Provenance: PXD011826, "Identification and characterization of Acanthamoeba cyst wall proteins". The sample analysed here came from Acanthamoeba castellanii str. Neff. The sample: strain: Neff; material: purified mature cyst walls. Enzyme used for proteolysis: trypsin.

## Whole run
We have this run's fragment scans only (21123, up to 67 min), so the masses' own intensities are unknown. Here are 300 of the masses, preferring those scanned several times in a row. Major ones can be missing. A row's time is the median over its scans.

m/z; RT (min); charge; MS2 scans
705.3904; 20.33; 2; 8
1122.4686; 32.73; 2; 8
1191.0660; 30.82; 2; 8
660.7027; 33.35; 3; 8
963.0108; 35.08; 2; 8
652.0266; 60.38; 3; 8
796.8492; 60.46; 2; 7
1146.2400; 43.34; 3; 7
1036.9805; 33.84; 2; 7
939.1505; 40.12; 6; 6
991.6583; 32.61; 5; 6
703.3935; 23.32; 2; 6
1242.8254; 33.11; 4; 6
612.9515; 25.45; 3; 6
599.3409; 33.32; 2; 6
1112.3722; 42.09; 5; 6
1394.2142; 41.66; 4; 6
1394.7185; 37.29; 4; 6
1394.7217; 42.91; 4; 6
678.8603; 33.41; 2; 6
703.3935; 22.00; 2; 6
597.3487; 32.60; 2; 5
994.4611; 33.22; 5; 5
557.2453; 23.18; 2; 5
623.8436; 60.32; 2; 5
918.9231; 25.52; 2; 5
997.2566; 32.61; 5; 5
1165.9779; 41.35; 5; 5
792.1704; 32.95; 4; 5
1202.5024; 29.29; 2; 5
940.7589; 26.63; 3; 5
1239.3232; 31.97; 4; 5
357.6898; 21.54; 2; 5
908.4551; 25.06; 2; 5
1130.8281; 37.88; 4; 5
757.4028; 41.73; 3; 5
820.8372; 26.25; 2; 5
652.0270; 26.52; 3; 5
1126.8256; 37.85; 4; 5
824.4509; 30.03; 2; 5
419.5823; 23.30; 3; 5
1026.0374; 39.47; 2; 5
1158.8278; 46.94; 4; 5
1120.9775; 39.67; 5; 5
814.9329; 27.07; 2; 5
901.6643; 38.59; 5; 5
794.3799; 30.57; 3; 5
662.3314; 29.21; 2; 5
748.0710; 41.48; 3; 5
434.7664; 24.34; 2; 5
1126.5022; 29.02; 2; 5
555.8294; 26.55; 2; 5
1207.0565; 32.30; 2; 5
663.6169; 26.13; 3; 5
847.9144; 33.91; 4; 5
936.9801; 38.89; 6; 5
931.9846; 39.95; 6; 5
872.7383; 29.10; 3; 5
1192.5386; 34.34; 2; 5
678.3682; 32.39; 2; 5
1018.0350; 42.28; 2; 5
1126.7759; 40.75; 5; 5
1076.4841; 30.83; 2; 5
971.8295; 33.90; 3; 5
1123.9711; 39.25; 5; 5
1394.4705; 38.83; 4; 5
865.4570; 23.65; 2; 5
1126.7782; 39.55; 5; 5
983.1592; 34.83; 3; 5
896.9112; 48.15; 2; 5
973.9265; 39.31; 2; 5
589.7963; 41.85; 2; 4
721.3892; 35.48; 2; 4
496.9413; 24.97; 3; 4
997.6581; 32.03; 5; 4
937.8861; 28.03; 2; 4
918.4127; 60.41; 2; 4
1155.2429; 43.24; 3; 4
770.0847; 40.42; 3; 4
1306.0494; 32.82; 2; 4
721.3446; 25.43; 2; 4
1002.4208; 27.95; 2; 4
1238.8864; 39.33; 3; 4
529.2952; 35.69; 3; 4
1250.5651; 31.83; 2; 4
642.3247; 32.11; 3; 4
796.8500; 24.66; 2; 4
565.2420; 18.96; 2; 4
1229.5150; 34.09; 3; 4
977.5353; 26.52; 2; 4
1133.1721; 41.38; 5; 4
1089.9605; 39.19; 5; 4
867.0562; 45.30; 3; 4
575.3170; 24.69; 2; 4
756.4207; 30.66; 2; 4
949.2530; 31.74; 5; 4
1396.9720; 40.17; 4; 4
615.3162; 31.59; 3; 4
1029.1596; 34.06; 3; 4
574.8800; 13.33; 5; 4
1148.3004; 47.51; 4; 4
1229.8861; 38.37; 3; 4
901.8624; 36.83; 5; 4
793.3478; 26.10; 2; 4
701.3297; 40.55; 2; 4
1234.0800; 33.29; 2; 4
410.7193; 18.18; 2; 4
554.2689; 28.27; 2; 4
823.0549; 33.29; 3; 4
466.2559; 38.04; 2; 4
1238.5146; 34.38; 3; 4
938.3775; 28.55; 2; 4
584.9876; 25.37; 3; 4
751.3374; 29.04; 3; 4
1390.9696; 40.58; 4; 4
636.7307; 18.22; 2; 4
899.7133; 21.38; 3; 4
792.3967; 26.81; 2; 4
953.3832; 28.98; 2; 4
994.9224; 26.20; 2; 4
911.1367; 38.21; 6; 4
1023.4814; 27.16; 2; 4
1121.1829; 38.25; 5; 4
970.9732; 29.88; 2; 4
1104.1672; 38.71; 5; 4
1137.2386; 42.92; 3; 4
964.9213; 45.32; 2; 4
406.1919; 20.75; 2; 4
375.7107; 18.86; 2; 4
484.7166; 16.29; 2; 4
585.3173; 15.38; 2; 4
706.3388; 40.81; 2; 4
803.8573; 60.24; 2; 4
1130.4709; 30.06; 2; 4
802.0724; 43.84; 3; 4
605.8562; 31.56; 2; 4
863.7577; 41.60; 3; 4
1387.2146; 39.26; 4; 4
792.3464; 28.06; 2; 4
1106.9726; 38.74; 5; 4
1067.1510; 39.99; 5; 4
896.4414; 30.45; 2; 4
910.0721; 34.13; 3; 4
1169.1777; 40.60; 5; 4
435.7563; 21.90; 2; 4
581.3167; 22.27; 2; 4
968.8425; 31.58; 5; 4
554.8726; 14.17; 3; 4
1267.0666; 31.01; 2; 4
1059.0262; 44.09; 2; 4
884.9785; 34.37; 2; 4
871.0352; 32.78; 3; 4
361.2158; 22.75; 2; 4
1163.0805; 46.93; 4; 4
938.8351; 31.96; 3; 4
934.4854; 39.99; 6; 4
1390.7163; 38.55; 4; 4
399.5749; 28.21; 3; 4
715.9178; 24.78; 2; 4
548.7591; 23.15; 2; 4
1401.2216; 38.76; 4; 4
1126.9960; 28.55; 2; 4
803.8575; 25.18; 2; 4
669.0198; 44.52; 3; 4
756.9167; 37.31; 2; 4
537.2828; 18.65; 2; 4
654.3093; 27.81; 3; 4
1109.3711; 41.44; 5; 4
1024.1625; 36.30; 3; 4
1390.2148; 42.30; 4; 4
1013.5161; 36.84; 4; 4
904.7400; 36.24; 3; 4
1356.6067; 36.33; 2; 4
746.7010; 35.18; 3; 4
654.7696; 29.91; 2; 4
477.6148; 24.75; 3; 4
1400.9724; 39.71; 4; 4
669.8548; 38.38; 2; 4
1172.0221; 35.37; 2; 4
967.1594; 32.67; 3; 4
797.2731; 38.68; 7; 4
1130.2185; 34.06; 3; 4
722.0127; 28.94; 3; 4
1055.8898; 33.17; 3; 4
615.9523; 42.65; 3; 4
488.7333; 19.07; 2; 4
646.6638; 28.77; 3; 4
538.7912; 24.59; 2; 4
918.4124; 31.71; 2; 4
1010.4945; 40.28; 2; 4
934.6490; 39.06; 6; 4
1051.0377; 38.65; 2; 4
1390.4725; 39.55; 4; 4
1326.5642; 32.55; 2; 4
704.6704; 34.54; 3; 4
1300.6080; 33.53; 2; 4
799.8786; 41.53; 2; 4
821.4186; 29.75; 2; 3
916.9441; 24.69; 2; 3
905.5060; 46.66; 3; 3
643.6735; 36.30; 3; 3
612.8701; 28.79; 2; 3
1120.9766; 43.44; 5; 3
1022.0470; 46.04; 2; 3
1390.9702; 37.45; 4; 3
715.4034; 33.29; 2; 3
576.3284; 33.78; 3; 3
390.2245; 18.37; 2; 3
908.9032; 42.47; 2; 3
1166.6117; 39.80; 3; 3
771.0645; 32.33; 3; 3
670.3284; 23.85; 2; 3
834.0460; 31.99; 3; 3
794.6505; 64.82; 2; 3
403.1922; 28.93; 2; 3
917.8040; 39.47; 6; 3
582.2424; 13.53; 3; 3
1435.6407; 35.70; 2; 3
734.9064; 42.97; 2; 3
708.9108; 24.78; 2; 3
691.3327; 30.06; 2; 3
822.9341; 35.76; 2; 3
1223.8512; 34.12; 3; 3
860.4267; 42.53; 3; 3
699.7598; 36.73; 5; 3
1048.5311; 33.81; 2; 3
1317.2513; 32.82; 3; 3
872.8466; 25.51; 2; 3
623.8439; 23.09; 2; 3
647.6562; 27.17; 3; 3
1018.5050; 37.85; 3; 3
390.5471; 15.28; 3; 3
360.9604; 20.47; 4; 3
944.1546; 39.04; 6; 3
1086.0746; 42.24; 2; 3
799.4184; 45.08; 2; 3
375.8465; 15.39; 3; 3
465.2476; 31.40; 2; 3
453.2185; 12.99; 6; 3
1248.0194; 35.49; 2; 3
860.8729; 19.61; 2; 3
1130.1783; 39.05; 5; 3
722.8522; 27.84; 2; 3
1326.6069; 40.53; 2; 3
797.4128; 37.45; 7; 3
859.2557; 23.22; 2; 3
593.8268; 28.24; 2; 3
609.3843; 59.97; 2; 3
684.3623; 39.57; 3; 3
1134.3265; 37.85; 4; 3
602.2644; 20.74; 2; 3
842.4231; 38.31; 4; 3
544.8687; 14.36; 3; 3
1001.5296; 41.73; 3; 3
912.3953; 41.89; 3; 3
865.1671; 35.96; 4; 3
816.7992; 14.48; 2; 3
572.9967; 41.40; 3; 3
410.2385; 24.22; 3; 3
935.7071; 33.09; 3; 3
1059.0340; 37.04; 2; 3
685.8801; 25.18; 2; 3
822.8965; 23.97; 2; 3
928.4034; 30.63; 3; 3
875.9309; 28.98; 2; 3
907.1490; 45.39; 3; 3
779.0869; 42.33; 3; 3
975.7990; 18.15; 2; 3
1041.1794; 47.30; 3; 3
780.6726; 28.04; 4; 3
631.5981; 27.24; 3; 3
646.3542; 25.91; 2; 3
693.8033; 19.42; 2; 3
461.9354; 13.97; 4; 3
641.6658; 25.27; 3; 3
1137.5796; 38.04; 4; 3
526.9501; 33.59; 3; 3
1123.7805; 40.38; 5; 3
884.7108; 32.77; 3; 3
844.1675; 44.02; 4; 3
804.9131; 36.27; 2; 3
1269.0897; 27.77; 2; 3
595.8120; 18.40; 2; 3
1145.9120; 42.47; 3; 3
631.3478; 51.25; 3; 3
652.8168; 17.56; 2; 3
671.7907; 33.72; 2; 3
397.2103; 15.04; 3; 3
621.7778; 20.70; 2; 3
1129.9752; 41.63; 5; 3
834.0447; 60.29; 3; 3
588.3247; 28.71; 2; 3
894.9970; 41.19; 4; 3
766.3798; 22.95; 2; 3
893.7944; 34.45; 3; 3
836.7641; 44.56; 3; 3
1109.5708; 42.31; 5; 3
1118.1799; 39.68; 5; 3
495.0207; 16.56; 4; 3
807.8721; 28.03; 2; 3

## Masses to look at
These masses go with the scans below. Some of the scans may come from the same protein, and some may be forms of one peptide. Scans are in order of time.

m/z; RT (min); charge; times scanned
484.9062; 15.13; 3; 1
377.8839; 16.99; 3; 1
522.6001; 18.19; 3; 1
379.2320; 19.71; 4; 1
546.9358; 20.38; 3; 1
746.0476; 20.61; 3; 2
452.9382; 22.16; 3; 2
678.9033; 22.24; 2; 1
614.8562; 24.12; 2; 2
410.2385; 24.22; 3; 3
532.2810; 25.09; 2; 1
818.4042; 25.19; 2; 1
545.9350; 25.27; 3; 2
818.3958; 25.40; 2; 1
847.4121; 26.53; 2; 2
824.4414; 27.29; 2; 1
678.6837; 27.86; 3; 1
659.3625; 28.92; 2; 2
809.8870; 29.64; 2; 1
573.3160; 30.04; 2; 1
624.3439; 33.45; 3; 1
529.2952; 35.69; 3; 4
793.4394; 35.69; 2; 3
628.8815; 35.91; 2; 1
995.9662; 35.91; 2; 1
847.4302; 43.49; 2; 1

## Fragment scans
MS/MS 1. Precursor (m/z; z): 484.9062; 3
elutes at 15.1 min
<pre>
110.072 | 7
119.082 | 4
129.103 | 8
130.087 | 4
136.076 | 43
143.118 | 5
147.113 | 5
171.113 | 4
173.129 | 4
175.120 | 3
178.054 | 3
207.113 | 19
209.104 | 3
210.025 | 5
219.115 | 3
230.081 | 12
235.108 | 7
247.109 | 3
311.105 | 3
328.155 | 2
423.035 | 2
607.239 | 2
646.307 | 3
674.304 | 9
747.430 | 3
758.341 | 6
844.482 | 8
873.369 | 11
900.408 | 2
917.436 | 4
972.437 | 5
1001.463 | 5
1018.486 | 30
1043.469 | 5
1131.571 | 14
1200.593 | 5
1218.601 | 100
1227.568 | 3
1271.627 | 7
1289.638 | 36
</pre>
Assigned peaks: 175.120 = y1, 674.304 = y6, 917.436 = y8, 1018.486 = y9, 1131.571 = y10, 1218.601 = y11, 1289.638 = y12, 235.108 = b2, 900.408 = y8-NH3, 1001.463 = y9-NH3, 1200.593 = y11-H2O, 1271.627 = y12-H2O, 207.113 = a2, 136.076 = imm Y
Sequence: YASITSRPGQC[Carbamidomethyl]GR
Confidence: confident

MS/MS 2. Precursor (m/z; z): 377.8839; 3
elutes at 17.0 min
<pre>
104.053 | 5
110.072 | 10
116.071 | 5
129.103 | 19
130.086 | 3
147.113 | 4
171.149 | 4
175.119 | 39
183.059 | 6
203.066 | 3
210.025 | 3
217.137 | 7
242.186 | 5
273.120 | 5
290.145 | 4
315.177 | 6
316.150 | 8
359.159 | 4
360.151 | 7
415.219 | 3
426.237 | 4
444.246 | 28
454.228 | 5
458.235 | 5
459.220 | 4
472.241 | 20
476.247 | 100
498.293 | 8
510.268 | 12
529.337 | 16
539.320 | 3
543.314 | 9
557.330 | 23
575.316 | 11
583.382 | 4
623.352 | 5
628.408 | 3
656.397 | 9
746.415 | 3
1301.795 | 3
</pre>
Assigned peaks: 175.119 = y1, 575.316 = y5, 444.246 = b5, 557.330 = b6, 426.237 = b5-H2O, 539.320 = b6-H2O, 529.337 = a6
Sequence: ATASIISAELR
Confidence: possible

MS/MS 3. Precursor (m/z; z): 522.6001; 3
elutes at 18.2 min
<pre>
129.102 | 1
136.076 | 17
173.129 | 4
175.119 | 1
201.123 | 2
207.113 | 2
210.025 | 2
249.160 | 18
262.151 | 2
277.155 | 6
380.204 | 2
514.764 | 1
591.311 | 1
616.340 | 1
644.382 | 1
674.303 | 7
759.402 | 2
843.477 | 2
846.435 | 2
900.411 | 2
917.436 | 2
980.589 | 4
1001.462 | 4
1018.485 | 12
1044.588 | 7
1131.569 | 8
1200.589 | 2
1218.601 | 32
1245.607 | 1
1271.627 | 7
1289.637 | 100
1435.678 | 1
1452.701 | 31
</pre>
Against scan 1, this peptide measures about 113.08 Da heavier. Recurring here: that scan's y1, y6, y8, y9, y10, y11 and y12.
Assigned peaks: 175.119 = y1, 674.303 = y6, 917.436 = y8, 1018.485 = y9, 1131.569 = y10, 1218.601 = y11, 1289.637 = y12, 1452.701 = y13, 277.155 = b2, 900.411 = y8-NH3, 1001.462 = y9-NH3, 1200.589 = y11-H2O, 1271.627 = y12-H2O, 1435.678 = y13-NH3, 249.160 = a2, 173.129 = internal SI-CO, 201.123 = internal SI, 136.076 = imm Y
Sequence: LYASITSRPGQC[Carbamidomethyl]GR
Confidence: confident

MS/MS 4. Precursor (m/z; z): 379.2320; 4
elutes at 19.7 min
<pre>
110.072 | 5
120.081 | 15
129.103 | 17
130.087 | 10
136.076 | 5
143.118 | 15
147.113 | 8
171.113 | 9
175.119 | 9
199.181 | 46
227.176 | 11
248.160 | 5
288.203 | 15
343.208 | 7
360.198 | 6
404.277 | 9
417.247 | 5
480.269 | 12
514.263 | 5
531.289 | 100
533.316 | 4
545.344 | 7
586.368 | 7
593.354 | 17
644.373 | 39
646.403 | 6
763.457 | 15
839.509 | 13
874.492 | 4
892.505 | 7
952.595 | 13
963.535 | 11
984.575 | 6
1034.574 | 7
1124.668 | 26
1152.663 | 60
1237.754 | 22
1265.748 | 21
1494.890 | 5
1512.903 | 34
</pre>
Assigned peaks: 147.113 = y1, 248.160 = y2, 839.509 = y8, 952.595 = y9, 984.575 = b8, 1152.663 = b10, 1265.748 = b11, 129.103 = y1-H2O, 130.087 = y1-NH3, 404.277 = a3, 1124.668 = a10, 1237.754 = a11, 1512.903 = precursor, 120.081 = imm F
Sequence: RKFELGRPPALTK via the M+1 peak
Confidence: confident

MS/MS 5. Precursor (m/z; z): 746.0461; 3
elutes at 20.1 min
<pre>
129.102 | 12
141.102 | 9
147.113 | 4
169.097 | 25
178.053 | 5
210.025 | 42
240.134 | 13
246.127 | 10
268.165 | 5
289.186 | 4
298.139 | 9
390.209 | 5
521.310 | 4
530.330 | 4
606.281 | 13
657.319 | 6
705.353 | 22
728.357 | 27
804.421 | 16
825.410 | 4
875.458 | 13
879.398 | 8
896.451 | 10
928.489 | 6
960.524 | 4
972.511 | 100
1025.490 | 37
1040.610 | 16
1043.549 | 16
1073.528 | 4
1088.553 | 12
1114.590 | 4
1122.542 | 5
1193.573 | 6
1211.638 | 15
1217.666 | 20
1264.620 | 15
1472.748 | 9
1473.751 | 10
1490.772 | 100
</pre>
Assigned peaks: 390.209 = y3, 606.281 = y5, 705.353 = y6, 804.421 = y7, 875.458 = y8, 972.511 = y9, 1043.549 = y10, 1114.590 = y11, 1211.638 = y12, 657.319 = b7, 728.357 = b8, 825.410 = b9, 896.451 = b10, 1025.490 = b11, 1122.542 = b12, 1193.573 = b13, 1264.620 = b14, 1490.772 = y15-H2O, 240.134 = b2-H2O, 298.139 = b3-NH3, 141.102 = internal AP-CO, 169.097 = internal AP, 268.165 = internal PAV
Sequence: KEGEAAAAPAEPAAPAVVTDNTR
Confidence: confident

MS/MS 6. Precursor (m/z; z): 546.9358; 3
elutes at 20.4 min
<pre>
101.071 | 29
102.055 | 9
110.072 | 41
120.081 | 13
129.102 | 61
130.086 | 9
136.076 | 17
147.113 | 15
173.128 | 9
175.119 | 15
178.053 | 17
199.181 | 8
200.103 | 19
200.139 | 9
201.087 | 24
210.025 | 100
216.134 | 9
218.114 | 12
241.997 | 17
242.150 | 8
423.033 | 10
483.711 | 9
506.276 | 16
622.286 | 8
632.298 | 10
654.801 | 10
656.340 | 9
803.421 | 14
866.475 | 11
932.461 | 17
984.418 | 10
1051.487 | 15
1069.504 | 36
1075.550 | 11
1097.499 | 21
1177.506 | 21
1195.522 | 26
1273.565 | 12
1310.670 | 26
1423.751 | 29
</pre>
Assigned peaks: -
Sequence: unidentified

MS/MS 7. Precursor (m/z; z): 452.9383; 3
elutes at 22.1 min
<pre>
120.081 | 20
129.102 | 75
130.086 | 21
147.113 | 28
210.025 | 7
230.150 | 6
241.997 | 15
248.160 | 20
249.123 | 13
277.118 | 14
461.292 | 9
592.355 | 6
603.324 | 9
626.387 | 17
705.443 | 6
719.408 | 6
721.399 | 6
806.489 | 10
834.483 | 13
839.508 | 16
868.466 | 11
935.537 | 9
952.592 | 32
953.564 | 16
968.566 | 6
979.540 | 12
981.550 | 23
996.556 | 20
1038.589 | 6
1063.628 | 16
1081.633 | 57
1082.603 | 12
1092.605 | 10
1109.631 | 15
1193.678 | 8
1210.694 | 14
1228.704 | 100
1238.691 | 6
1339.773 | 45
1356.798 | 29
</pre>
Assigned peaks: 147.113 = y1, 248.160 = y2, 626.387 = y6, 839.508 = y8, 952.592 = y9, 1081.633 = y10, 1228.704 = y11, 996.556 = b9, 1210.694 = b11, 129.102 = y1-H2O, 130.086 = y1-NH3, 230.150 = y2-H2O, 1063.628 = y10-H2O, 979.540 = b9-NH3, 968.566 = a9, 1356.798 = precursor, 249.123 = internal FE-CO, 277.118 = internal FE, 120.081 = imm F
Sequence: KFELGRPPALTK
Confidence: confident

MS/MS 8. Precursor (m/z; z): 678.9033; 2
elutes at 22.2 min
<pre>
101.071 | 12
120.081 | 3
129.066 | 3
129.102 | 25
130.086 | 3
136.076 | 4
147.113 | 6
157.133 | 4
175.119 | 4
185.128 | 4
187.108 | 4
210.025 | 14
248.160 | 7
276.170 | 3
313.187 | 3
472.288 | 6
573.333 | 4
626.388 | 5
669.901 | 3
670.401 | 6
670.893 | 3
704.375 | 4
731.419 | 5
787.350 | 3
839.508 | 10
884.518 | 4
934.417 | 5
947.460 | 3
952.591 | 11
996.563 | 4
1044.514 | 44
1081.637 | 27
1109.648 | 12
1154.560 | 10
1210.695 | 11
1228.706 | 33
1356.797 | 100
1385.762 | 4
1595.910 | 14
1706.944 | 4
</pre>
Same neutral mass as scan 7, in a different charge state and at about the same time. Recurring here: scan 7's b11, y1, y2, y6, y8, y9, y10 and y11.
Assigned peaks: 147.113 = y1, 248.160 = y2, 626.388 = y6, 839.508 = y8, 952.591 = y9, 1081.637 = y10, 1228.706 = y11, 276.170 = b2, 731.419 = b6, 996.563 = b9, 1109.648 = b10, 1210.695 = b11, 129.102 = y1-H2O, 130.086 = y1-NH3, 669.901 = precursor-H2O²⁺, 1356.797 = precursor, 120.081 = imm F
Sequence: KFELGRPPALTK
Confidence: confident

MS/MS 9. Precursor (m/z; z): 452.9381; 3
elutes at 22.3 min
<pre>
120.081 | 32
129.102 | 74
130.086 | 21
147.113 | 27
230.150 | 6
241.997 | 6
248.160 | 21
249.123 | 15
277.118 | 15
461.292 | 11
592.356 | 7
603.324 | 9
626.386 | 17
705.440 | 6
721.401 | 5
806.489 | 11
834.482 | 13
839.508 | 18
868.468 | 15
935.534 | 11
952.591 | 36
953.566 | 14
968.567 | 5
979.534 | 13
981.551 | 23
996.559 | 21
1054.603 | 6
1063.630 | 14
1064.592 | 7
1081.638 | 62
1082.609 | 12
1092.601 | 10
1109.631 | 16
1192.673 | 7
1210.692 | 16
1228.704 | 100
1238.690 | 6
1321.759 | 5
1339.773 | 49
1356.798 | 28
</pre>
Same neutral mass as scan 8, at another charge and at about the same time. The peaks in common include scan 8's b11, y1, y2, y6, y8, y9, y10 and y11.
Assigned peaks: 147.113 = y1, 248.160 = y2, 626.386 = y6, 839.508 = y8, 952.591 = y9, 1081.638 = y10, 1228.704 = y11, 996.559 = b9, 1210.692 = b11, 129.102 = y1-H2O, 130.086 = y1-NH3, 230.150 = y2-H2O, 1063.630 = y10-H2O, 979.534 = b9-NH3, 1192.673 = b11-H2O, 968.567 = a9, 1356.798 = precursor, 249.123 = internal FE-CO, 277.118 = internal FE, 120.081 = imm F
Sequence: KFELGRPPALTK
Confidence: confident

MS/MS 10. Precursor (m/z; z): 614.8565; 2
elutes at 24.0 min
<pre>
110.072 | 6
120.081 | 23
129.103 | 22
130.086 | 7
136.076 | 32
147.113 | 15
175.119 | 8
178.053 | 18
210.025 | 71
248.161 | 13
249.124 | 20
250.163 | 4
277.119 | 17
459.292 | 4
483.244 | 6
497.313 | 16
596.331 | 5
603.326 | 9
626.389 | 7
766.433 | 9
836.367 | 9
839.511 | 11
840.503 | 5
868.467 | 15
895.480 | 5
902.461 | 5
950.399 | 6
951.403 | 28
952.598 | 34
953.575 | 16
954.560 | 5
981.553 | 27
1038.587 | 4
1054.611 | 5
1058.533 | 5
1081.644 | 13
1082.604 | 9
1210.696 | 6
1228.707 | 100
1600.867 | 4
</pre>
Against scan 8, the neutral mass is about 128.09 Da lighter. The peaks in common include scan 8's y1, y2, y6, y8, y9 and y10. Shifted by that mass: scan 8's b6 to 603.326 (b5 here), b9 to 868.467 (b8 here), b10 to 981.553 (b9 here), b11 to 1082.604 (b10 here).
Assigned peaks: 147.113 = y1, 248.161 = y2, 626.389 = y6, 839.511 = y8, 952.598 = y9, 1081.644 = y10, 277.119 = b2, 603.326 = b5, 868.467 = b8, 981.553 = b9, 1082.604 = b10, 129.103 = y1-H2O, 130.086 = y1-NH3, 249.124 = a2, 1054.611 = a10, 1228.707 = precursor, 120.081 = imm F
Sequence: FELGRPPALTK
Confidence: confident

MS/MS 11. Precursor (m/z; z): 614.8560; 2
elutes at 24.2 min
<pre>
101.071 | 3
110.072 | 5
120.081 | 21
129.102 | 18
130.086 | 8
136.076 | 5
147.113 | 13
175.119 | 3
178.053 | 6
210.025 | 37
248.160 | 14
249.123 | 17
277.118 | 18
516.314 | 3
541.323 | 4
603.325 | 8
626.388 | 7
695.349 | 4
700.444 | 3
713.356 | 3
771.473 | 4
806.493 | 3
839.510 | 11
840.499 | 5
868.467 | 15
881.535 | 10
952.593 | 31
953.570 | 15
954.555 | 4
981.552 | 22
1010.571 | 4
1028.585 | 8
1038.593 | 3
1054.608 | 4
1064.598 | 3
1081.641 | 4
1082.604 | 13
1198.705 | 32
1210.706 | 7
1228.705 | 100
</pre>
Same precursor as scan 10 and at about the same time. The peaks in common include scan 10's b9, b10, y1, y2, y6, y8, y9 and y10.
Assigned peaks: 147.113 = y1, 248.160 = y2, 626.388 = y6, 839.510 = y8, 952.593 = y9, 1081.641 = y10, 541.323 = y10²⁺, 277.118 = b2, 603.325 = b5, 868.467 = b8, 981.552 = b9, 1082.604 = b10, 129.102 = y1-H2O, 130.086 = y1-NH3, 1064.598 = b10-H2O, 249.123 = a2, 1054.608 = a10, 1228.705 = precursor, 120.081 = imm F
Sequence: FELGRPPALTK
Confidence: confident

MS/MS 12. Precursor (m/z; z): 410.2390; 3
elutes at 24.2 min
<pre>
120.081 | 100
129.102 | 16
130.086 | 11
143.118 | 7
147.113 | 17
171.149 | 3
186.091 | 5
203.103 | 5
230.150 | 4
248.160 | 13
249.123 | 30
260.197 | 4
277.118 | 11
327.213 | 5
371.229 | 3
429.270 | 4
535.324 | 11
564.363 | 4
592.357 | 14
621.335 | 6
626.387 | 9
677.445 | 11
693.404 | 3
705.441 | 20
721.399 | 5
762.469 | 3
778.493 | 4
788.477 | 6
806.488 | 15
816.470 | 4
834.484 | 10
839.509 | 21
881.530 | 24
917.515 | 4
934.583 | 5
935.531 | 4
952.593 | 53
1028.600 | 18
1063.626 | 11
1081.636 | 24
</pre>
The same neutral mass as scan 11, at another charge and at about the same time. The peaks in common include that scan's b2, y1, y2, y6, y8, y9 and y10.
Assigned peaks: 147.113 = y1, 248.160 = y2, 626.387 = y6, 839.509 = y8, 952.593 = y9, 1081.636 = y10, 277.118 = b2, 129.102 = y1-H2O, 130.086 = y1-NH3, 230.150 = y2-H2O, 934.583 = y9-H2O, 1063.626 = y10-H2O, 249.123 = a2, 327.213 = internal LGR, 120.081 = imm F
Sequence: FELGRPPALTK
Confidence: confident

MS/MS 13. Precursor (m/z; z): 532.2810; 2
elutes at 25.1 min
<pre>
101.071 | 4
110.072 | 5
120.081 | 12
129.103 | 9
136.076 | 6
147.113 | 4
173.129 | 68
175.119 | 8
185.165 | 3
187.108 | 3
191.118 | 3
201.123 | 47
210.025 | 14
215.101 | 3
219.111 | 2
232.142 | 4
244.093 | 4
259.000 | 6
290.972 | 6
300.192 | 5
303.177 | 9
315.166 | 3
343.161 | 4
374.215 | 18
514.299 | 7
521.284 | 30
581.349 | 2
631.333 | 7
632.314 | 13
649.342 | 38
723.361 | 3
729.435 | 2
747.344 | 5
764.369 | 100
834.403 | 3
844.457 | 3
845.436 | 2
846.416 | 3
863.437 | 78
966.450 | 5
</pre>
Assigned peaks: 175.119 = y1, 232.142 = y2, 303.177 = y3, 374.215 = y4, 521.284 = y5, 649.342 = y6, 764.369 = y7, 863.437 = y8, 201.123 = b2, 300.192 = b3, 632.314 = y6-NH3, 747.344 = y7-NH3, 846.416 = y8-NH3, 173.129 = a2, 187.108 = internal VD-CO, 191.118 = internal FA-CO, 215.101 = internal VD, 219.111 = internal FA, 244.093 = internal DQ, 343.161 = internal VDQ, 101.071 = imm Q, 120.081 = imm F
Sequence: SLVDQFAAGR
Confidence: confident

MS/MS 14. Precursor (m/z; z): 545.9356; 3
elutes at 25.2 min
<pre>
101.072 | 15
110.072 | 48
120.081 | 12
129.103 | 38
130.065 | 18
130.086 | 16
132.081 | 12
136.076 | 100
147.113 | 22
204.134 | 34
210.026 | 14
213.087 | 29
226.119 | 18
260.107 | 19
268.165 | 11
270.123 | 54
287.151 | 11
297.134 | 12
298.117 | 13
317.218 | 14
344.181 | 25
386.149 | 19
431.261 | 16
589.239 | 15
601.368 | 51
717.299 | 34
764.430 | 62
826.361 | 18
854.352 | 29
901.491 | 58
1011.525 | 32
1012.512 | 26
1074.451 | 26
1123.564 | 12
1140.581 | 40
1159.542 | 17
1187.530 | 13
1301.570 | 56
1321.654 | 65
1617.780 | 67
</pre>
Assigned peaks: 147.113 = y1, 204.134 = y2, 317.218 = y3, 431.261 = y4, 601.368 = y6, 764.430 = y7, 901.491 = y8, 1321.654 = y11, 129.103 = y1-H2O, 130.086 = y1-NH3, 1140.581 = y10-H2O, 297.134 = b2-H2O, 298.117 = b2-NH3, 589.239 = b4-H2O, 717.299 = b5-H2O, 854.352 = b6-H2O, 1074.451 = b8-H2O, 1187.530 = b9-H2O, 1301.570 = b10-H2O, 101.072 = a1, 287.151 = a2, 110.072 = imm H, 136.076 = imm Y
Sequence: QWYEQHYGINLGK
Confidence: confident

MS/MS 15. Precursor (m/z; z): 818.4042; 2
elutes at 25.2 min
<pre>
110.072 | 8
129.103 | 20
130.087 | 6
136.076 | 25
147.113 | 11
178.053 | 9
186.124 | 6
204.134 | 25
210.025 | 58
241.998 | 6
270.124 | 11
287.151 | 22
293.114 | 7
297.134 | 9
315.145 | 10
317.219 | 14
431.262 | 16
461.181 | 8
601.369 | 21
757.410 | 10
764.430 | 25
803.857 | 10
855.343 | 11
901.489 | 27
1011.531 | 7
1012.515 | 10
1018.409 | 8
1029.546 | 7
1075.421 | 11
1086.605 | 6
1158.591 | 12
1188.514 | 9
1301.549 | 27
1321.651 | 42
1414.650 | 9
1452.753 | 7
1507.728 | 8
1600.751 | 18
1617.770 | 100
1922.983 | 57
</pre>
The same neutral mass as scan 14, in a different charge state and at about the same time. The peaks in common include that scan's y1, y2, y3, y4, y6, y7, y8 and y11.
Assigned peaks: 147.113 = y1, 204.134 = y2, 317.219 = y3, 431.262 = y4, 601.369 = y6, 764.430 = y7, 901.489 = y8, 1029.546 = y9, 1158.591 = y10, 1321.651 = y11, 1507.728 = y12, 315.145 = b2, 129.103 = y1-H2O, 130.087 = y1-NH3, 186.124 = y2-H2O, 1012.515 = y9-NH3, 297.134 = b2-H2O, 461.181 = b3-NH3, 855.343 = b6-NH3, 1018.409 = b7-NH3, 1075.421 = b8-NH3, 1188.514 = b9-NH3, 1414.650 = b11-H2O, 287.151 = a2, 293.114 = internal YE, 110.072 = imm H, 136.076 = imm Y
Sequence: QWYEQHYGINLGK
Confidence: probable

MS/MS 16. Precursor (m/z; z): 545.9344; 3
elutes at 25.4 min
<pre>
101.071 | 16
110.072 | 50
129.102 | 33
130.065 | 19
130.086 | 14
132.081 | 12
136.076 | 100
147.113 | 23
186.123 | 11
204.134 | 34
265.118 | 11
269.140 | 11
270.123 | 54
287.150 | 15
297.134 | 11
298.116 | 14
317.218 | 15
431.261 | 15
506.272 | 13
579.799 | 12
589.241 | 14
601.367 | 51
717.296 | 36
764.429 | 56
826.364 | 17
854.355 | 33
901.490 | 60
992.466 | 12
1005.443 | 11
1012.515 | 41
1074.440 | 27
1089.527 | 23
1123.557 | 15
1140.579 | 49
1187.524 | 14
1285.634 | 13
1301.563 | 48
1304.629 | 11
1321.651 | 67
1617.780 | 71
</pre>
The same precursor as scan 14 and at about the same time. Shared peaks include scan 14's y1, y2, y3, y4, y6, y7, y8 and y11.
Assigned peaks: 147.113 = y1, 204.134 = y2, 317.218 = y3, 431.261 = y4, 601.367 = y6, 764.429 = y7, 901.490 = y8, 579.799 = y10²⁺, 1321.651 = y11, 129.102 = y1-H2O, 130.086 = y1-NH3, 186.123 = y2-H2O, 1012.515 = y9-NH3, 1140.579 = y10-H2O, 1304.629 = y11-NH3, 297.134 = b2-H2O, 298.116 = b2-NH3, 589.241 = b4-H2O, 717.296 = b5-H2O, 854.355 = b6-H2O, 1074.440 = b8-H2O, 1187.524 = b9-H2O, 1301.563 = b10-H2O, 101.071 = a1, 287.150 = a2, 110.072 = imm H, 136.076 = imm Y
Sequence: QWYEQHYGINLGK
Confidence: confident

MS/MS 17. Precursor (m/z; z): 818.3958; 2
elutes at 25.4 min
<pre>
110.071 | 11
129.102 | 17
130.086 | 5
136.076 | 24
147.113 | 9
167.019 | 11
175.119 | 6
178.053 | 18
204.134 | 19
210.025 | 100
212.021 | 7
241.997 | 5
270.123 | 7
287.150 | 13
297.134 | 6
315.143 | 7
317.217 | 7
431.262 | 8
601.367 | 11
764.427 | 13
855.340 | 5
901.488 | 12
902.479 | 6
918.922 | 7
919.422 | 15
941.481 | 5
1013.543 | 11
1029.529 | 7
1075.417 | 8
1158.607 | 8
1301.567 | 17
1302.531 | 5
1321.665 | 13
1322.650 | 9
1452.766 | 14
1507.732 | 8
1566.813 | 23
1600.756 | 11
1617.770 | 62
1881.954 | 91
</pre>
The same neutral mass as scan 16, at another charge and at about the same time. Shared peaks include that scan's y1, y2, y3, y4, y6, y7, y8 and y11.
Assigned peaks: 147.113 = y1, 204.134 = y2, 317.217 = y3, 431.262 = y4, 601.367 = y6, 764.427 = y7, 901.488 = y8, 1321.665 = y11, 1507.732 = y12, 315.143 = b2, 129.102 = y1-H2O, 130.086 = y1-NH3, 297.134 = b2-H2O, 855.340 = b6-NH3, 1075.417 = b8-NH3, 1301.567 = b10-H2O, 287.150 = a2, 110.071 = imm H, 136.076 = imm Y
Sequence: QWYEQHYGINLGK
Confidence: confident

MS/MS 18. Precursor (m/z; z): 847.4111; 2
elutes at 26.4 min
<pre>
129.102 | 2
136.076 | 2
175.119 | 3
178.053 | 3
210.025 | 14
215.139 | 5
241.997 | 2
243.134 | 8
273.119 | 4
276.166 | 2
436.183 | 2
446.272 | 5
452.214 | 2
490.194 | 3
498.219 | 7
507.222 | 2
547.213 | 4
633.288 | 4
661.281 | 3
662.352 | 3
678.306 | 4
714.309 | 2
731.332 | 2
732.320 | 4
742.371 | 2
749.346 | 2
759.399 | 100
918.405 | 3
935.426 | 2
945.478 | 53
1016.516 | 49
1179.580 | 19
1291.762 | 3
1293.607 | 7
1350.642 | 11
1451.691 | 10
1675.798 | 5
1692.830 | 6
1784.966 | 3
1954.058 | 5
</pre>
Assigned peaks: 175.119 = y1, 276.166 = y2, 446.272 = y4, 662.352 = y6, 759.399 = y7, 945.478 = y8, 1016.516 = y9, 1179.580 = y10, 1350.642 = y12, 1451.691 = y13, 243.134 = b2, 678.306 = b6, 749.346 = b7, 935.426 = b8, 742.371 = y7-NH3, 498.219 = b5-NH3, 661.281 = b6-NH3, 731.332 = b7-H2O, 732.320 = b7-NH3, 918.405 = b8-NH3, 215.139 = a2, 273.119 = internal TGN, 436.183 = internal TGNY, 136.076 = imm Y
Sequence: LETGNYAWPSEAVTR
Confidence: confident

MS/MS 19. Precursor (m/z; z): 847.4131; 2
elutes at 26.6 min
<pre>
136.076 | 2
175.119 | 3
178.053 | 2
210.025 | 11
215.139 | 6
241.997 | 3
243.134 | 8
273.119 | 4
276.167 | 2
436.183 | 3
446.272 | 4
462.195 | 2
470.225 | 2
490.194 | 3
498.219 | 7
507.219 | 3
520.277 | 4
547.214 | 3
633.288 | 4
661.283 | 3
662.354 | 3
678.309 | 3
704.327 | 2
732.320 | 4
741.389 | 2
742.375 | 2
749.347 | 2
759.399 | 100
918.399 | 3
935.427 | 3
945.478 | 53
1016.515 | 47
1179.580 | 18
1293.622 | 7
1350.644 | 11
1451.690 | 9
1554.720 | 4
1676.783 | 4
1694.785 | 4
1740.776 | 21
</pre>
The same precursor as scan 18 and at about the same time. Recurring here: that scan's y2, y4, y7, y8, y9, y10, y12 and y13.
Assigned peaks: 175.119 = y1, 276.167 = y2, 446.272 = y4, 759.399 = y7, 945.478 = y8, 1016.515 = y9, 1179.580 = y10, 1293.622 = y11, 1350.644 = y12, 1451.690 = y13, 243.134 = b2, 678.309 = b6, 749.347 = b7, 935.427 = b8, 741.389 = y7-H2O, 742.375 = y7-NH3, 498.219 = b5-NH3, 661.283 = b6-NH3, 732.320 = b7-NH3, 918.399 = b8-NH3, 215.139 = a2, 273.119 = internal TGN, 436.183 = internal TGNY, 136.076 = imm Y
Sequence: LETGNYAWPSEAVTR
Confidence: confident

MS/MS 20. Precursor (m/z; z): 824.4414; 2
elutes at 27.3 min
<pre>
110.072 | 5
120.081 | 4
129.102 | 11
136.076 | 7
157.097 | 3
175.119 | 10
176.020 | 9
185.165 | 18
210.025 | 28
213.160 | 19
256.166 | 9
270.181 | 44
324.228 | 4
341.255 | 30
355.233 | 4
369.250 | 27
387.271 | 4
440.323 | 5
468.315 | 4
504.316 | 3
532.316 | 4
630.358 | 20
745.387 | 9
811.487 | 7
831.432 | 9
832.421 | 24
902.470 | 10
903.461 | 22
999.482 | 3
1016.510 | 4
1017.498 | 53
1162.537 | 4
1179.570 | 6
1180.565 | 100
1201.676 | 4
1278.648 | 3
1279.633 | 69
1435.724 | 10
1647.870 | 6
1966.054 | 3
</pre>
Assigned peaks: 175.119 = y1, 387.271 = y3, 630.358 = y5, 745.387 = y6, 832.421 = y7, 903.461 = y8, 1017.498 = y9, 1180.565 = y10, 1279.633 = y11, 1435.724 = y13, 213.160 = b2, 270.181 = b3, 369.250 = b4, 468.315 = b5, 999.482 = y9-H2O, 1162.537 = y10-H2O, 185.165 = a2, 341.255 = a4, 440.323 = a5, 1647.870 = precursor, 129.102 = internal GV-CO, 157.097 = internal GV, 256.166 = internal GVV, 136.076 = imm Y
Sequence: VLGVVYNASN[Deamidated]NELVR
Confidence: probable

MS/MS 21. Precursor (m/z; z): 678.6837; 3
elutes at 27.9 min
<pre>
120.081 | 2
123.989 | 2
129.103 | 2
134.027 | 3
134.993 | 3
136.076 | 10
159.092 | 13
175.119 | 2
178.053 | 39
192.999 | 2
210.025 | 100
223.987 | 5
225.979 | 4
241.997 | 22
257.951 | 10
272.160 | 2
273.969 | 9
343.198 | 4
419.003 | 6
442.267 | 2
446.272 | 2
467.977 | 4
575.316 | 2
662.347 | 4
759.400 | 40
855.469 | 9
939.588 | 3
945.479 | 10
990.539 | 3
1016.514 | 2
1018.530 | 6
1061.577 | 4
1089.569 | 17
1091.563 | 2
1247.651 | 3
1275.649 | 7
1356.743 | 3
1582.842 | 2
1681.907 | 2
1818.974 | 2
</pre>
Against scan 19, this peptide measures about 340.22 Da heavier. Shared peaks include scan 19's y1, y4, y7, y8 and y9. Shifted by that mass: that scan's b6 to 1018.530 (b9 here), b7 to 1089.569 (b10 here), b8 to 1275.649 (b11 here).
Assigned peaks: 175.119 = y1, 446.272 = y4, 575.316 = y5, 662.347 = y6, 759.400 = y7, 945.479 = y8, 1016.514 = y9, 855.469 = b8, 1018.530 = b9, 1089.569 = b10, 1275.649 = b11, 990.539 = a9, 1061.577 = a10, 1247.651 = a11, 272.160 = internal AVT, 136.076 = imm Y, 159.092 = imm W
Sequence: ALRLETGNYAWPSEAVTR
Confidence: probable

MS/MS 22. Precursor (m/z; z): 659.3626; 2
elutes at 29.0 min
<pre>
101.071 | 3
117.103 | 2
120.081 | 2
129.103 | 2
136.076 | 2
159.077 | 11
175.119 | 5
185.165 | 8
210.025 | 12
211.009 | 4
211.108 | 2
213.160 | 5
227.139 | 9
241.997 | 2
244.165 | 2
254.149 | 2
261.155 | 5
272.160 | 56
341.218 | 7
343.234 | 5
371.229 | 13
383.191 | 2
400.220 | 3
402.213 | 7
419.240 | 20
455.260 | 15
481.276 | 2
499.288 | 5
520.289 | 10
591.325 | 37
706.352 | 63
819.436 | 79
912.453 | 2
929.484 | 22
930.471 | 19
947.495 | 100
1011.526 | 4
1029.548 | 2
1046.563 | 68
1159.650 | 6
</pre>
Assigned peaks: 175.119 = y1, 419.240 = y3, 520.289 = y4, 591.325 = y5, 706.352 = y6, 819.436 = y7, 947.495 = y8, 1046.563 = y9, 1159.650 = y10, 159.077 = b2, 272.160 = b3, 371.229 = b4, 499.288 = b5, 402.213 = y3-NH3, 929.484 = y8-H2O, 930.471 = y8-NH3, 254.149 = b3-H2O, 481.276 = b5-H2O, 244.165 = a3, 343.234 = a4, 185.165 = internal IV-CO, 213.160 = internal IV, 341.218 = internal IVQ, 101.071 = imm Q, 120.081 = imm F
Sequence: SAIVQIDATPFR
Confidence: confident

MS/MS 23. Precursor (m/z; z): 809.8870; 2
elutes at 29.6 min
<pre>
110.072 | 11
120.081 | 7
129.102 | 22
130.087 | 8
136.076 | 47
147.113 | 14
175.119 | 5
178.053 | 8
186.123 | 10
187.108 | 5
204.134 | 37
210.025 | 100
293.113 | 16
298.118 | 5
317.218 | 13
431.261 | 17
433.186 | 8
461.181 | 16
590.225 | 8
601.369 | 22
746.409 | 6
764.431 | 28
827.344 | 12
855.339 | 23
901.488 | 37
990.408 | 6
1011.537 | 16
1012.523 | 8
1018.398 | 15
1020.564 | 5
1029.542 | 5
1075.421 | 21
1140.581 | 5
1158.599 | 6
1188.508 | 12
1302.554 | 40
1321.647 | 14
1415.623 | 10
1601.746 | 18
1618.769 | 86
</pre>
Against scan 17, this peptide measures about 17.02 Da lighter. Shared peaks include that scan's y1, y2, y3, y4, y6, y7, y8 and y11. Moved by the same mass: that scan's b2 to 298.118.
Assigned peaks: 147.113 = y1, 204.134 = y2, 317.218 = y3, 431.261 = y4, 601.369 = y6, 764.431 = y7, 901.488 = y8, 1029.542 = y9, 1158.599 = y10, 1321.647 = y11, 298.118 = b2, 461.181 = b3, 590.225 = b4, 855.339 = b6, 1018.398 = b7, 1075.421 = b8, 1188.508 = b9, 1302.554 = b10, 1415.623 = b11, 129.102 = y1-H2O, 130.087 = y1-NH3, 186.123 = y2-H2O, 187.108 = y2-NH3, 1012.523 = y9-NH3, 1140.581 = y10-H2O, 433.186 = a3, 827.344 = a6, 990.408 = a7, 1618.769 = precursor, 293.113 = internal YE, 110.072 = imm H, 136.076 = imm Y
Sequence: [Gln->pyro-Glu]-QWYEQHYGINLGK
Confidence: confident

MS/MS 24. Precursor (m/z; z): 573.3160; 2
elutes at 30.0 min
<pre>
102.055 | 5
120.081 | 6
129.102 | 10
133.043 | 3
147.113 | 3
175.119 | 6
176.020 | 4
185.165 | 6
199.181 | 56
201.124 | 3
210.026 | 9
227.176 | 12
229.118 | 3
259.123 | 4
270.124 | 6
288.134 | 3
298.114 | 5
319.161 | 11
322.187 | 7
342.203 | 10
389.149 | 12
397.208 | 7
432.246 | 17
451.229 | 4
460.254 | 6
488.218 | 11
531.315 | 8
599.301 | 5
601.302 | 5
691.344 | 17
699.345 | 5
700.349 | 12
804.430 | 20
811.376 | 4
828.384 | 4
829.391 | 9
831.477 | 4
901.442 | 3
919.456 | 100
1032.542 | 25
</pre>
Assigned peaks: 175.119 = y1, 919.456 = y8, 1032.542 = y9, 227.176 = b2, 901.442 = y8-H2O, 451.229 = y8-H2O²⁺, 199.181 = a2, 102.055 = imm E
Sequence: LIESVSGRER
Confidence: possible

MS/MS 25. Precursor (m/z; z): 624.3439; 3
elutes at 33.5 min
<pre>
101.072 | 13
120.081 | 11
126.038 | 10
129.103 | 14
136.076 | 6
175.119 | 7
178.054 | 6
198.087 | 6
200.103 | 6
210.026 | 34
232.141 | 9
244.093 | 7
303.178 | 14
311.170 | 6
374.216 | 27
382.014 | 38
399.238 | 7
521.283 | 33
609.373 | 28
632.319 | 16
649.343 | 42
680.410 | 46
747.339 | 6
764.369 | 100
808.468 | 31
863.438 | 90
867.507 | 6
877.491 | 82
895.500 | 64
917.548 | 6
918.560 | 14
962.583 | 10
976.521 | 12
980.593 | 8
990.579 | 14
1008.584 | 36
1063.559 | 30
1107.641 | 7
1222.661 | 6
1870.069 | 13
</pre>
Relative to scan 13, this peptide measures about 807.46 Da heavier. Shared peaks include scan 13's y1, y2, y3, y4, y5, y6, y7 and y8. Moved by the same mass: scan 13's b2 to 1008.584 (b9 here).
Assigned peaks: 175.119 = y1, 232.141 = y2, 303.178 = y3, 374.216 = y4, 521.283 = y5, 649.343 = y6, 764.369 = y7, 863.438 = y8, 976.521 = y9, 1063.559 = y10, 399.238 = b3, 609.373 = b5, 680.410 = b6, 808.468 = b7, 895.500 = b8, 1008.584 = b9, 632.319 = y6-NH3, 747.339 = y7-NH3, 877.491 = b8-H2O, 990.579 = b9-H2O, 867.507 = a8, 980.593 = a9, 200.103 = internal AQ, 244.093 = internal DQ, 101.072 = imm Q, 120.081 = imm F
Sequence: ERIPLAQSLVDQFAAGR
Confidence: confident

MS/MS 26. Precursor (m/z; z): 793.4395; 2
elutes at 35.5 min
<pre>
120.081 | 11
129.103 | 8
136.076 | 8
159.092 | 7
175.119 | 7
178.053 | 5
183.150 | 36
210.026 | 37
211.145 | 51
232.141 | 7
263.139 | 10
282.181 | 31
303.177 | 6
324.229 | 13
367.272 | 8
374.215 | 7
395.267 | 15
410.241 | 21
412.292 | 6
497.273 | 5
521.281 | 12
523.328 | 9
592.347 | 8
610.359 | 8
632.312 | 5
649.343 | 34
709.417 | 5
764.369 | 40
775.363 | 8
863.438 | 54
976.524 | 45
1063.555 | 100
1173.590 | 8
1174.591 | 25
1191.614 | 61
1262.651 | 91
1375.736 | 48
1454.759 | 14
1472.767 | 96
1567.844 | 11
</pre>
Relative to scan 25, this peptide measures about 285.15 Da lighter. Shared peaks include that scan's y3, y4, y5, y6, y7, y8, y9 and y10. Shifted by that mass: scan 25's b5 to 324.229 (b3 here), b6 to 395.267 (b4 here), b7 to 523.328 (b5 here), b8 to 610.359 (b6 here).
Assigned peaks: 175.119 = y1, 232.141 = y2, 303.177 = y3, 374.215 = y4, 521.281 = y5, 649.343 = y6, 764.369 = y7, 863.438 = y8, 976.524 = y9, 1063.555 = y10, 1191.614 = y11, 1262.651 = y12, 1375.736 = y13, 211.145 = b2, 324.229 = b3, 395.267 = b4, 523.328 = b5, 610.359 = b6, 632.312 = y6-NH3, 1174.591 = y11-NH3, 592.347 = b6-H2O, 183.150 = a2, 367.272 = a4, 282.181 = internal PLA, 410.241 = internal PLAQ, 497.273 = internal PLAQS, 120.081 = imm F
Sequence: IPLAQSLVDQFAAGR
Confidence: confident

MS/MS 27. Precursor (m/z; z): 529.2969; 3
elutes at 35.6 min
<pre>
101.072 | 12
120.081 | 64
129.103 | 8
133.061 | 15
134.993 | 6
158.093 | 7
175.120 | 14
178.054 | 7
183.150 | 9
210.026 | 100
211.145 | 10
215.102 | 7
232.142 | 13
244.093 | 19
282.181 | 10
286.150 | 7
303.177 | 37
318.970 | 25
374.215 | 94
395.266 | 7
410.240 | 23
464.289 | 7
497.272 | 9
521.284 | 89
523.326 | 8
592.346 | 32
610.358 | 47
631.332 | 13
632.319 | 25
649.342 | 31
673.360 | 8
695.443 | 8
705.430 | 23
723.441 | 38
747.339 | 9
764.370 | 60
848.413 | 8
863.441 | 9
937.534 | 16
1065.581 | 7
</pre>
Same neutral mass as scan 26, at another charge and at about the same time. Recurring here: scan 26's y1, y2, y3, y4, y5, y6, y7 and y8.
Assigned peaks: 175.120 = y1, 232.142 = y2, 303.177 = y3, 374.215 = y4, 521.284 = y5, 649.342 = y6, 764.370 = y7, 863.441 = y8, 211.145 = b2, 395.266 = b4, 523.326 = b5, 610.358 = b6, 723.441 = b7, 937.534 = b9, 158.093 = y1-NH3, 286.150 = y3-NH3, 632.319 = y6-NH3, 747.339 = y7-NH3, 592.346 = b6-H2O, 705.430 = b7-H2O, 183.150 = a2, 695.443 = a7, 215.102 = internal VD, 244.093 = internal DQ, 282.181 = internal PLA, 410.240 = internal PLAQ, 497.272 = internal PLAQS, 101.072 = imm Q, 120.081 = imm F
Sequence: IPLAQSLVDQFAAGR
Confidence: confident

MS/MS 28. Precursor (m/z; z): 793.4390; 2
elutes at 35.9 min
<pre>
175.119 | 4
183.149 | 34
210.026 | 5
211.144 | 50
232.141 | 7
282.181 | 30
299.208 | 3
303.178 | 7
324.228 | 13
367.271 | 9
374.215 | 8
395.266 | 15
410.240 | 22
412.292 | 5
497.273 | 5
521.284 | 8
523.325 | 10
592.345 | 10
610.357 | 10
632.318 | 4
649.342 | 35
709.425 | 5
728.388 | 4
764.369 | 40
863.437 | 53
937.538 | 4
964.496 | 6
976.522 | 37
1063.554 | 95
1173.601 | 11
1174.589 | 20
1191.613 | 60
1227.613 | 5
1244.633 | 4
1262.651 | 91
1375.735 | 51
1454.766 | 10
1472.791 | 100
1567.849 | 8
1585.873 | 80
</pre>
Same precursor as scan 26 and at about the same time. Shared peaks include that scan's y6, y7, y8, y9, y10, y11, y12 and y13.
Assigned peaks: 175.119 = y1, 232.141 = y2, 303.178 = y3, 374.215 = y4, 521.284 = y5, 649.342 = y6, 764.369 = y7, 863.437 = y8, 976.522 = y9, 1063.554 = y10, 1191.613 = y11, 1262.651 = y12, 1375.735 = y13, 1472.791 = y14, 211.144 = b2, 324.228 = b3, 395.266 = b4, 523.325 = b5, 610.357 = b6, 937.538 = b9, 632.318 = y6-NH3, 1173.601 = y11-H2O, 1174.589 = y11-NH3, 1244.633 = y12-H2O, 1454.766 = y14-H2O, 728.388 = y14-NH3²⁺, 592.345 = b6-H2O, 183.149 = a2, 367.271 = a4, 1585.873 = precursor, 282.181 = internal PLA, 410.240 = internal PLAQ, 497.273 = internal PLAQS
Sequence: IPLAQSLVDQFAAGR
Confidence: confident

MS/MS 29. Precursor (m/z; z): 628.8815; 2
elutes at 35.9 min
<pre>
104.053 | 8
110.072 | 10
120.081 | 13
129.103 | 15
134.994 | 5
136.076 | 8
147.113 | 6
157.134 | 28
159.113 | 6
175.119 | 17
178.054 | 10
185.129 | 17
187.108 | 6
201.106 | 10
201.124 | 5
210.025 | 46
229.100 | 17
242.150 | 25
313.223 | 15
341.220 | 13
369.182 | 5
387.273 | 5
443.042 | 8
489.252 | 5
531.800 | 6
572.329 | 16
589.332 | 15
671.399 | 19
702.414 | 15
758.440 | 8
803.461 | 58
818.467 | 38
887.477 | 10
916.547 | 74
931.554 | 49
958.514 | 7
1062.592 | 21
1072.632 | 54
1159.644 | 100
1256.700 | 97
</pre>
Assigned peaks: 175.119 = y1, 387.273 = y3, 589.332 = y5, 702.414 = y6, 803.461 = y7, 916.547 = y8, 1072.632 = y10, 185.129 = b2, 242.150 = b3, 341.220 = b4, 157.134 = a2, 313.223 = a4
Sequence: AIGVITLSDVLR
Confidence: confident

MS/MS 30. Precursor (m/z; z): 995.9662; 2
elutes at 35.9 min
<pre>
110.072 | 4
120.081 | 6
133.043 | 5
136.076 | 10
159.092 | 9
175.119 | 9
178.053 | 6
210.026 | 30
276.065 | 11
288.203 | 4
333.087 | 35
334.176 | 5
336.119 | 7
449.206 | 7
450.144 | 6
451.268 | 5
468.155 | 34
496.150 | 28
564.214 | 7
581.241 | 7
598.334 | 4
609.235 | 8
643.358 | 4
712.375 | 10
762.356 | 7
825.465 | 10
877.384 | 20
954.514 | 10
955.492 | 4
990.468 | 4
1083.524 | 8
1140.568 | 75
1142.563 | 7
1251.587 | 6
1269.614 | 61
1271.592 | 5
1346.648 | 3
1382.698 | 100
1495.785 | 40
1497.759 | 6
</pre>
Assigned peaks: 175.119 = y1, 288.203 = y2, 451.268 = y3, 598.334 = y4, 712.375 = y5, 825.465 = y6, 954.514 = y7, 1140.568 = y9, 1269.614 = y10, 1382.698 = y11, 1495.785 = y12, 276.065 = b2, 333.087 = b3, 496.150 = b4, 609.235 = b5, 133.043 = a1, 468.155 = a4, 581.241 = a5, 334.176 = internal GYI, 336.119 = internal DGY, 449.206 = internal DGYI, 120.081 = imm F, 136.076 = imm Y
Sequence: C[Carbamidomethyl]DGYILEGEELNFYLR
Confidence: confident

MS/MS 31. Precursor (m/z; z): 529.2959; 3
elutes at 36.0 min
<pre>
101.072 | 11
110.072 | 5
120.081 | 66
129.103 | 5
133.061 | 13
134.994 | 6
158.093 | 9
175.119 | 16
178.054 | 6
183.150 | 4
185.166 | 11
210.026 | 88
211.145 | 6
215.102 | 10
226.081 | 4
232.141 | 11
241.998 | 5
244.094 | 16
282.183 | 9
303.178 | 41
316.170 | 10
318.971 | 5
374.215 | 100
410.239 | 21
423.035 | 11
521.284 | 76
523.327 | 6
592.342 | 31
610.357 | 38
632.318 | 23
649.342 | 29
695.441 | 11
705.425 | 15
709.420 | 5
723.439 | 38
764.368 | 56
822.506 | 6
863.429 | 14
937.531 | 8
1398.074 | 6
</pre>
The same neutral mass as scan 26, at another charge and at about the same time. Recurring here: that scan's y1, y2, y3, y4, y5, y6, y7 and y8.
Assigned peaks: 175.119 = y1, 232.141 = y2, 303.178 = y3, 374.215 = y4, 521.284 = y5, 649.342 = y6, 764.368 = y7, 863.429 = y8, 211.145 = b2, 523.327 = b5, 610.357 = b6, 723.439 = b7, 822.506 = b8, 937.531 = b9, 158.093 = y1-NH3, 632.318 = y6-NH3, 592.342 = b6-H2O, 705.425 = b7-H2O, 183.150 = a2, 695.441 = a7, 215.102 = internal VD, 244.094 = internal DQ, 282.183 = internal PLA, 410.239 = internal PLAQ, 101.072 = imm Q, 120.081 = imm F
Sequence: IPLAQSLVDQFAAGR
Confidence: confident

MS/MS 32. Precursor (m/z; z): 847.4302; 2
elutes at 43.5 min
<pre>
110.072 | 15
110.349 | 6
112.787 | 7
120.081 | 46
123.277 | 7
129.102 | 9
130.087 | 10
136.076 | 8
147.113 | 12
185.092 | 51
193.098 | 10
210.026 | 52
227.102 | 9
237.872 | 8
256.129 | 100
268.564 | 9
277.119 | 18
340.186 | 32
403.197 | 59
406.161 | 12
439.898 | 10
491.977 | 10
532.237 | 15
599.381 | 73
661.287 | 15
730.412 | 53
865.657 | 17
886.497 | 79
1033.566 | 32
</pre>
Assigned peaks: 147.113 = y1, 599.381 = y5, 730.412 = y6, 886.497 = y8, 1033.566 = y9, 185.092 = b2, 256.129 = b3, 403.197 = b4, 532.237 = b5, 661.287 = b6, 129.102 = y1-H2O, 130.087 = y1-NH3, 227.102 = internal PE, 277.119 = internal FE, 340.186 = internal PEL, 406.161 = internal FEE, 120.081 = imm F
Sequence: [Acetyl]-AAAFEEFGVMPELIK
Confidence: confident

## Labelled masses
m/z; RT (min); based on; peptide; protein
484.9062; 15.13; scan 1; YASITSRPGQC[Carbamidomethyl]GR; 40S ribosomal protein S8 (L8HJ08)
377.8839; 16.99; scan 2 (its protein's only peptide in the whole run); ATASIISAELR (only a guess); Uncharacterized protein (L8GPP9), if the peptide is right (rests on one peptide)
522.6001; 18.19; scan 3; LYASITSRPGQC[Carbamidomethyl]GR; 40S ribosomal protein S8 (L8HJ08)
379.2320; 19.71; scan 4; RKFELGRPPALTK via the M+1 peak; 40S ribosomal protein S8 (L8HJ08)
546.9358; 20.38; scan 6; not assigned; -
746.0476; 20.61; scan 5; KEGEAAAAPAEPAAPAVVTDNTR; 40S ribosomal protein S8 (L8HJ08)
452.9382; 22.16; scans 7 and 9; KFELGRPPALTK; 40S ribosomal protein S8 (L8HJ08)
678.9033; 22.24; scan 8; KFELGRPPALTK; 40S ribosomal protein S8 (L8HJ08)
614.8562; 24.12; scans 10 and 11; FELGRPPALTK; 40S ribosomal protein S8 (L8HJ08)
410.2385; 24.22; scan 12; FELGRPPALTK; 40S ribosomal protein S8 (L8HJ08)
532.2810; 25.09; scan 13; SLVDQFAAGR; 40S ribosomal protein S8 (L8HJ08)
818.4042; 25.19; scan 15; QWYEQHYGINLGK; 40S ribosomal protein S8 (L8HJ08)
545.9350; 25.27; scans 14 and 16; QWYEQHYGINLGK; 40S ribosomal protein S8 (L8HJ08)
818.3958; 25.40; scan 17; QWYEQHYGINLGK; 40S ribosomal protein S8 (L8HJ08)
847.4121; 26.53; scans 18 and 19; LETGNYAWPSEAVTR; 40S ribosomal protein S8 (L8HJ08)
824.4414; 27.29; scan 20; VLGVVYNASN[Deamidated]NELVR; 40S ribosomal protein S8 (L8HJ08)
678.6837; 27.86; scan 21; ALRLETGNYAWPSEAVTR; 40S ribosomal protein S8 (L8HJ08)
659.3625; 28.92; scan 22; SAIVQIDATPFR; 40S ribosomal protein S8 (L8HJ08)
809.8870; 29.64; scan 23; [Gln->pyro-Glu]-QWYEQHYGINLGK; 40S ribosomal protein S8 (L8HJ08)
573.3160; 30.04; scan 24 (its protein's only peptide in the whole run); LIESVSGRER (only a guess); Glutathione transferase subfamily protein (L8GR87), if the peptide is right (rests on one peptide)
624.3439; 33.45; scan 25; ERIPLAQSLVDQFAAGR; 40S ribosomal protein S8 (L8HJ08)
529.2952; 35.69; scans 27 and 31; IPLAQSLVDQFAAGR; 40S ribosomal protein S8 (L8HJ08)
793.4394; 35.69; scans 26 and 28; IPLAQSLVDQFAAGR; 40S ribosomal protein S8 (L8HJ08)
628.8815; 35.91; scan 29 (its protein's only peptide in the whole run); AIGVITLSDVLR; CBS domain containing protein (L8H067) (rests on one peptide)
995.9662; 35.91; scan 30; C[Carbamidomethyl]DGYILEGEELNFYLR; 40S ribosomal protein S8 (L8HJ08)
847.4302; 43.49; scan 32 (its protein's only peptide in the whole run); [Acetyl]-AAAFEEFGVMPELIK; DEAD box protein 1 (L8GZ36) (rests on one peptide)

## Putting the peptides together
- Scans 1, 3, 4, 5, 7, 8, 9, 10, 11, 12, 13, 14, 15, 16, 17, 18, 19, 20, 21, 22, 23, 25, 26, 27, 28, 30 and 31: 15 peptides of 40S ribosomal protein S8 (ACA1_288920, L8HJ08). These scans cover residues 25-37, 57-74, 78-92, 99-123, 162-184 and 193-239 of its 250 residues.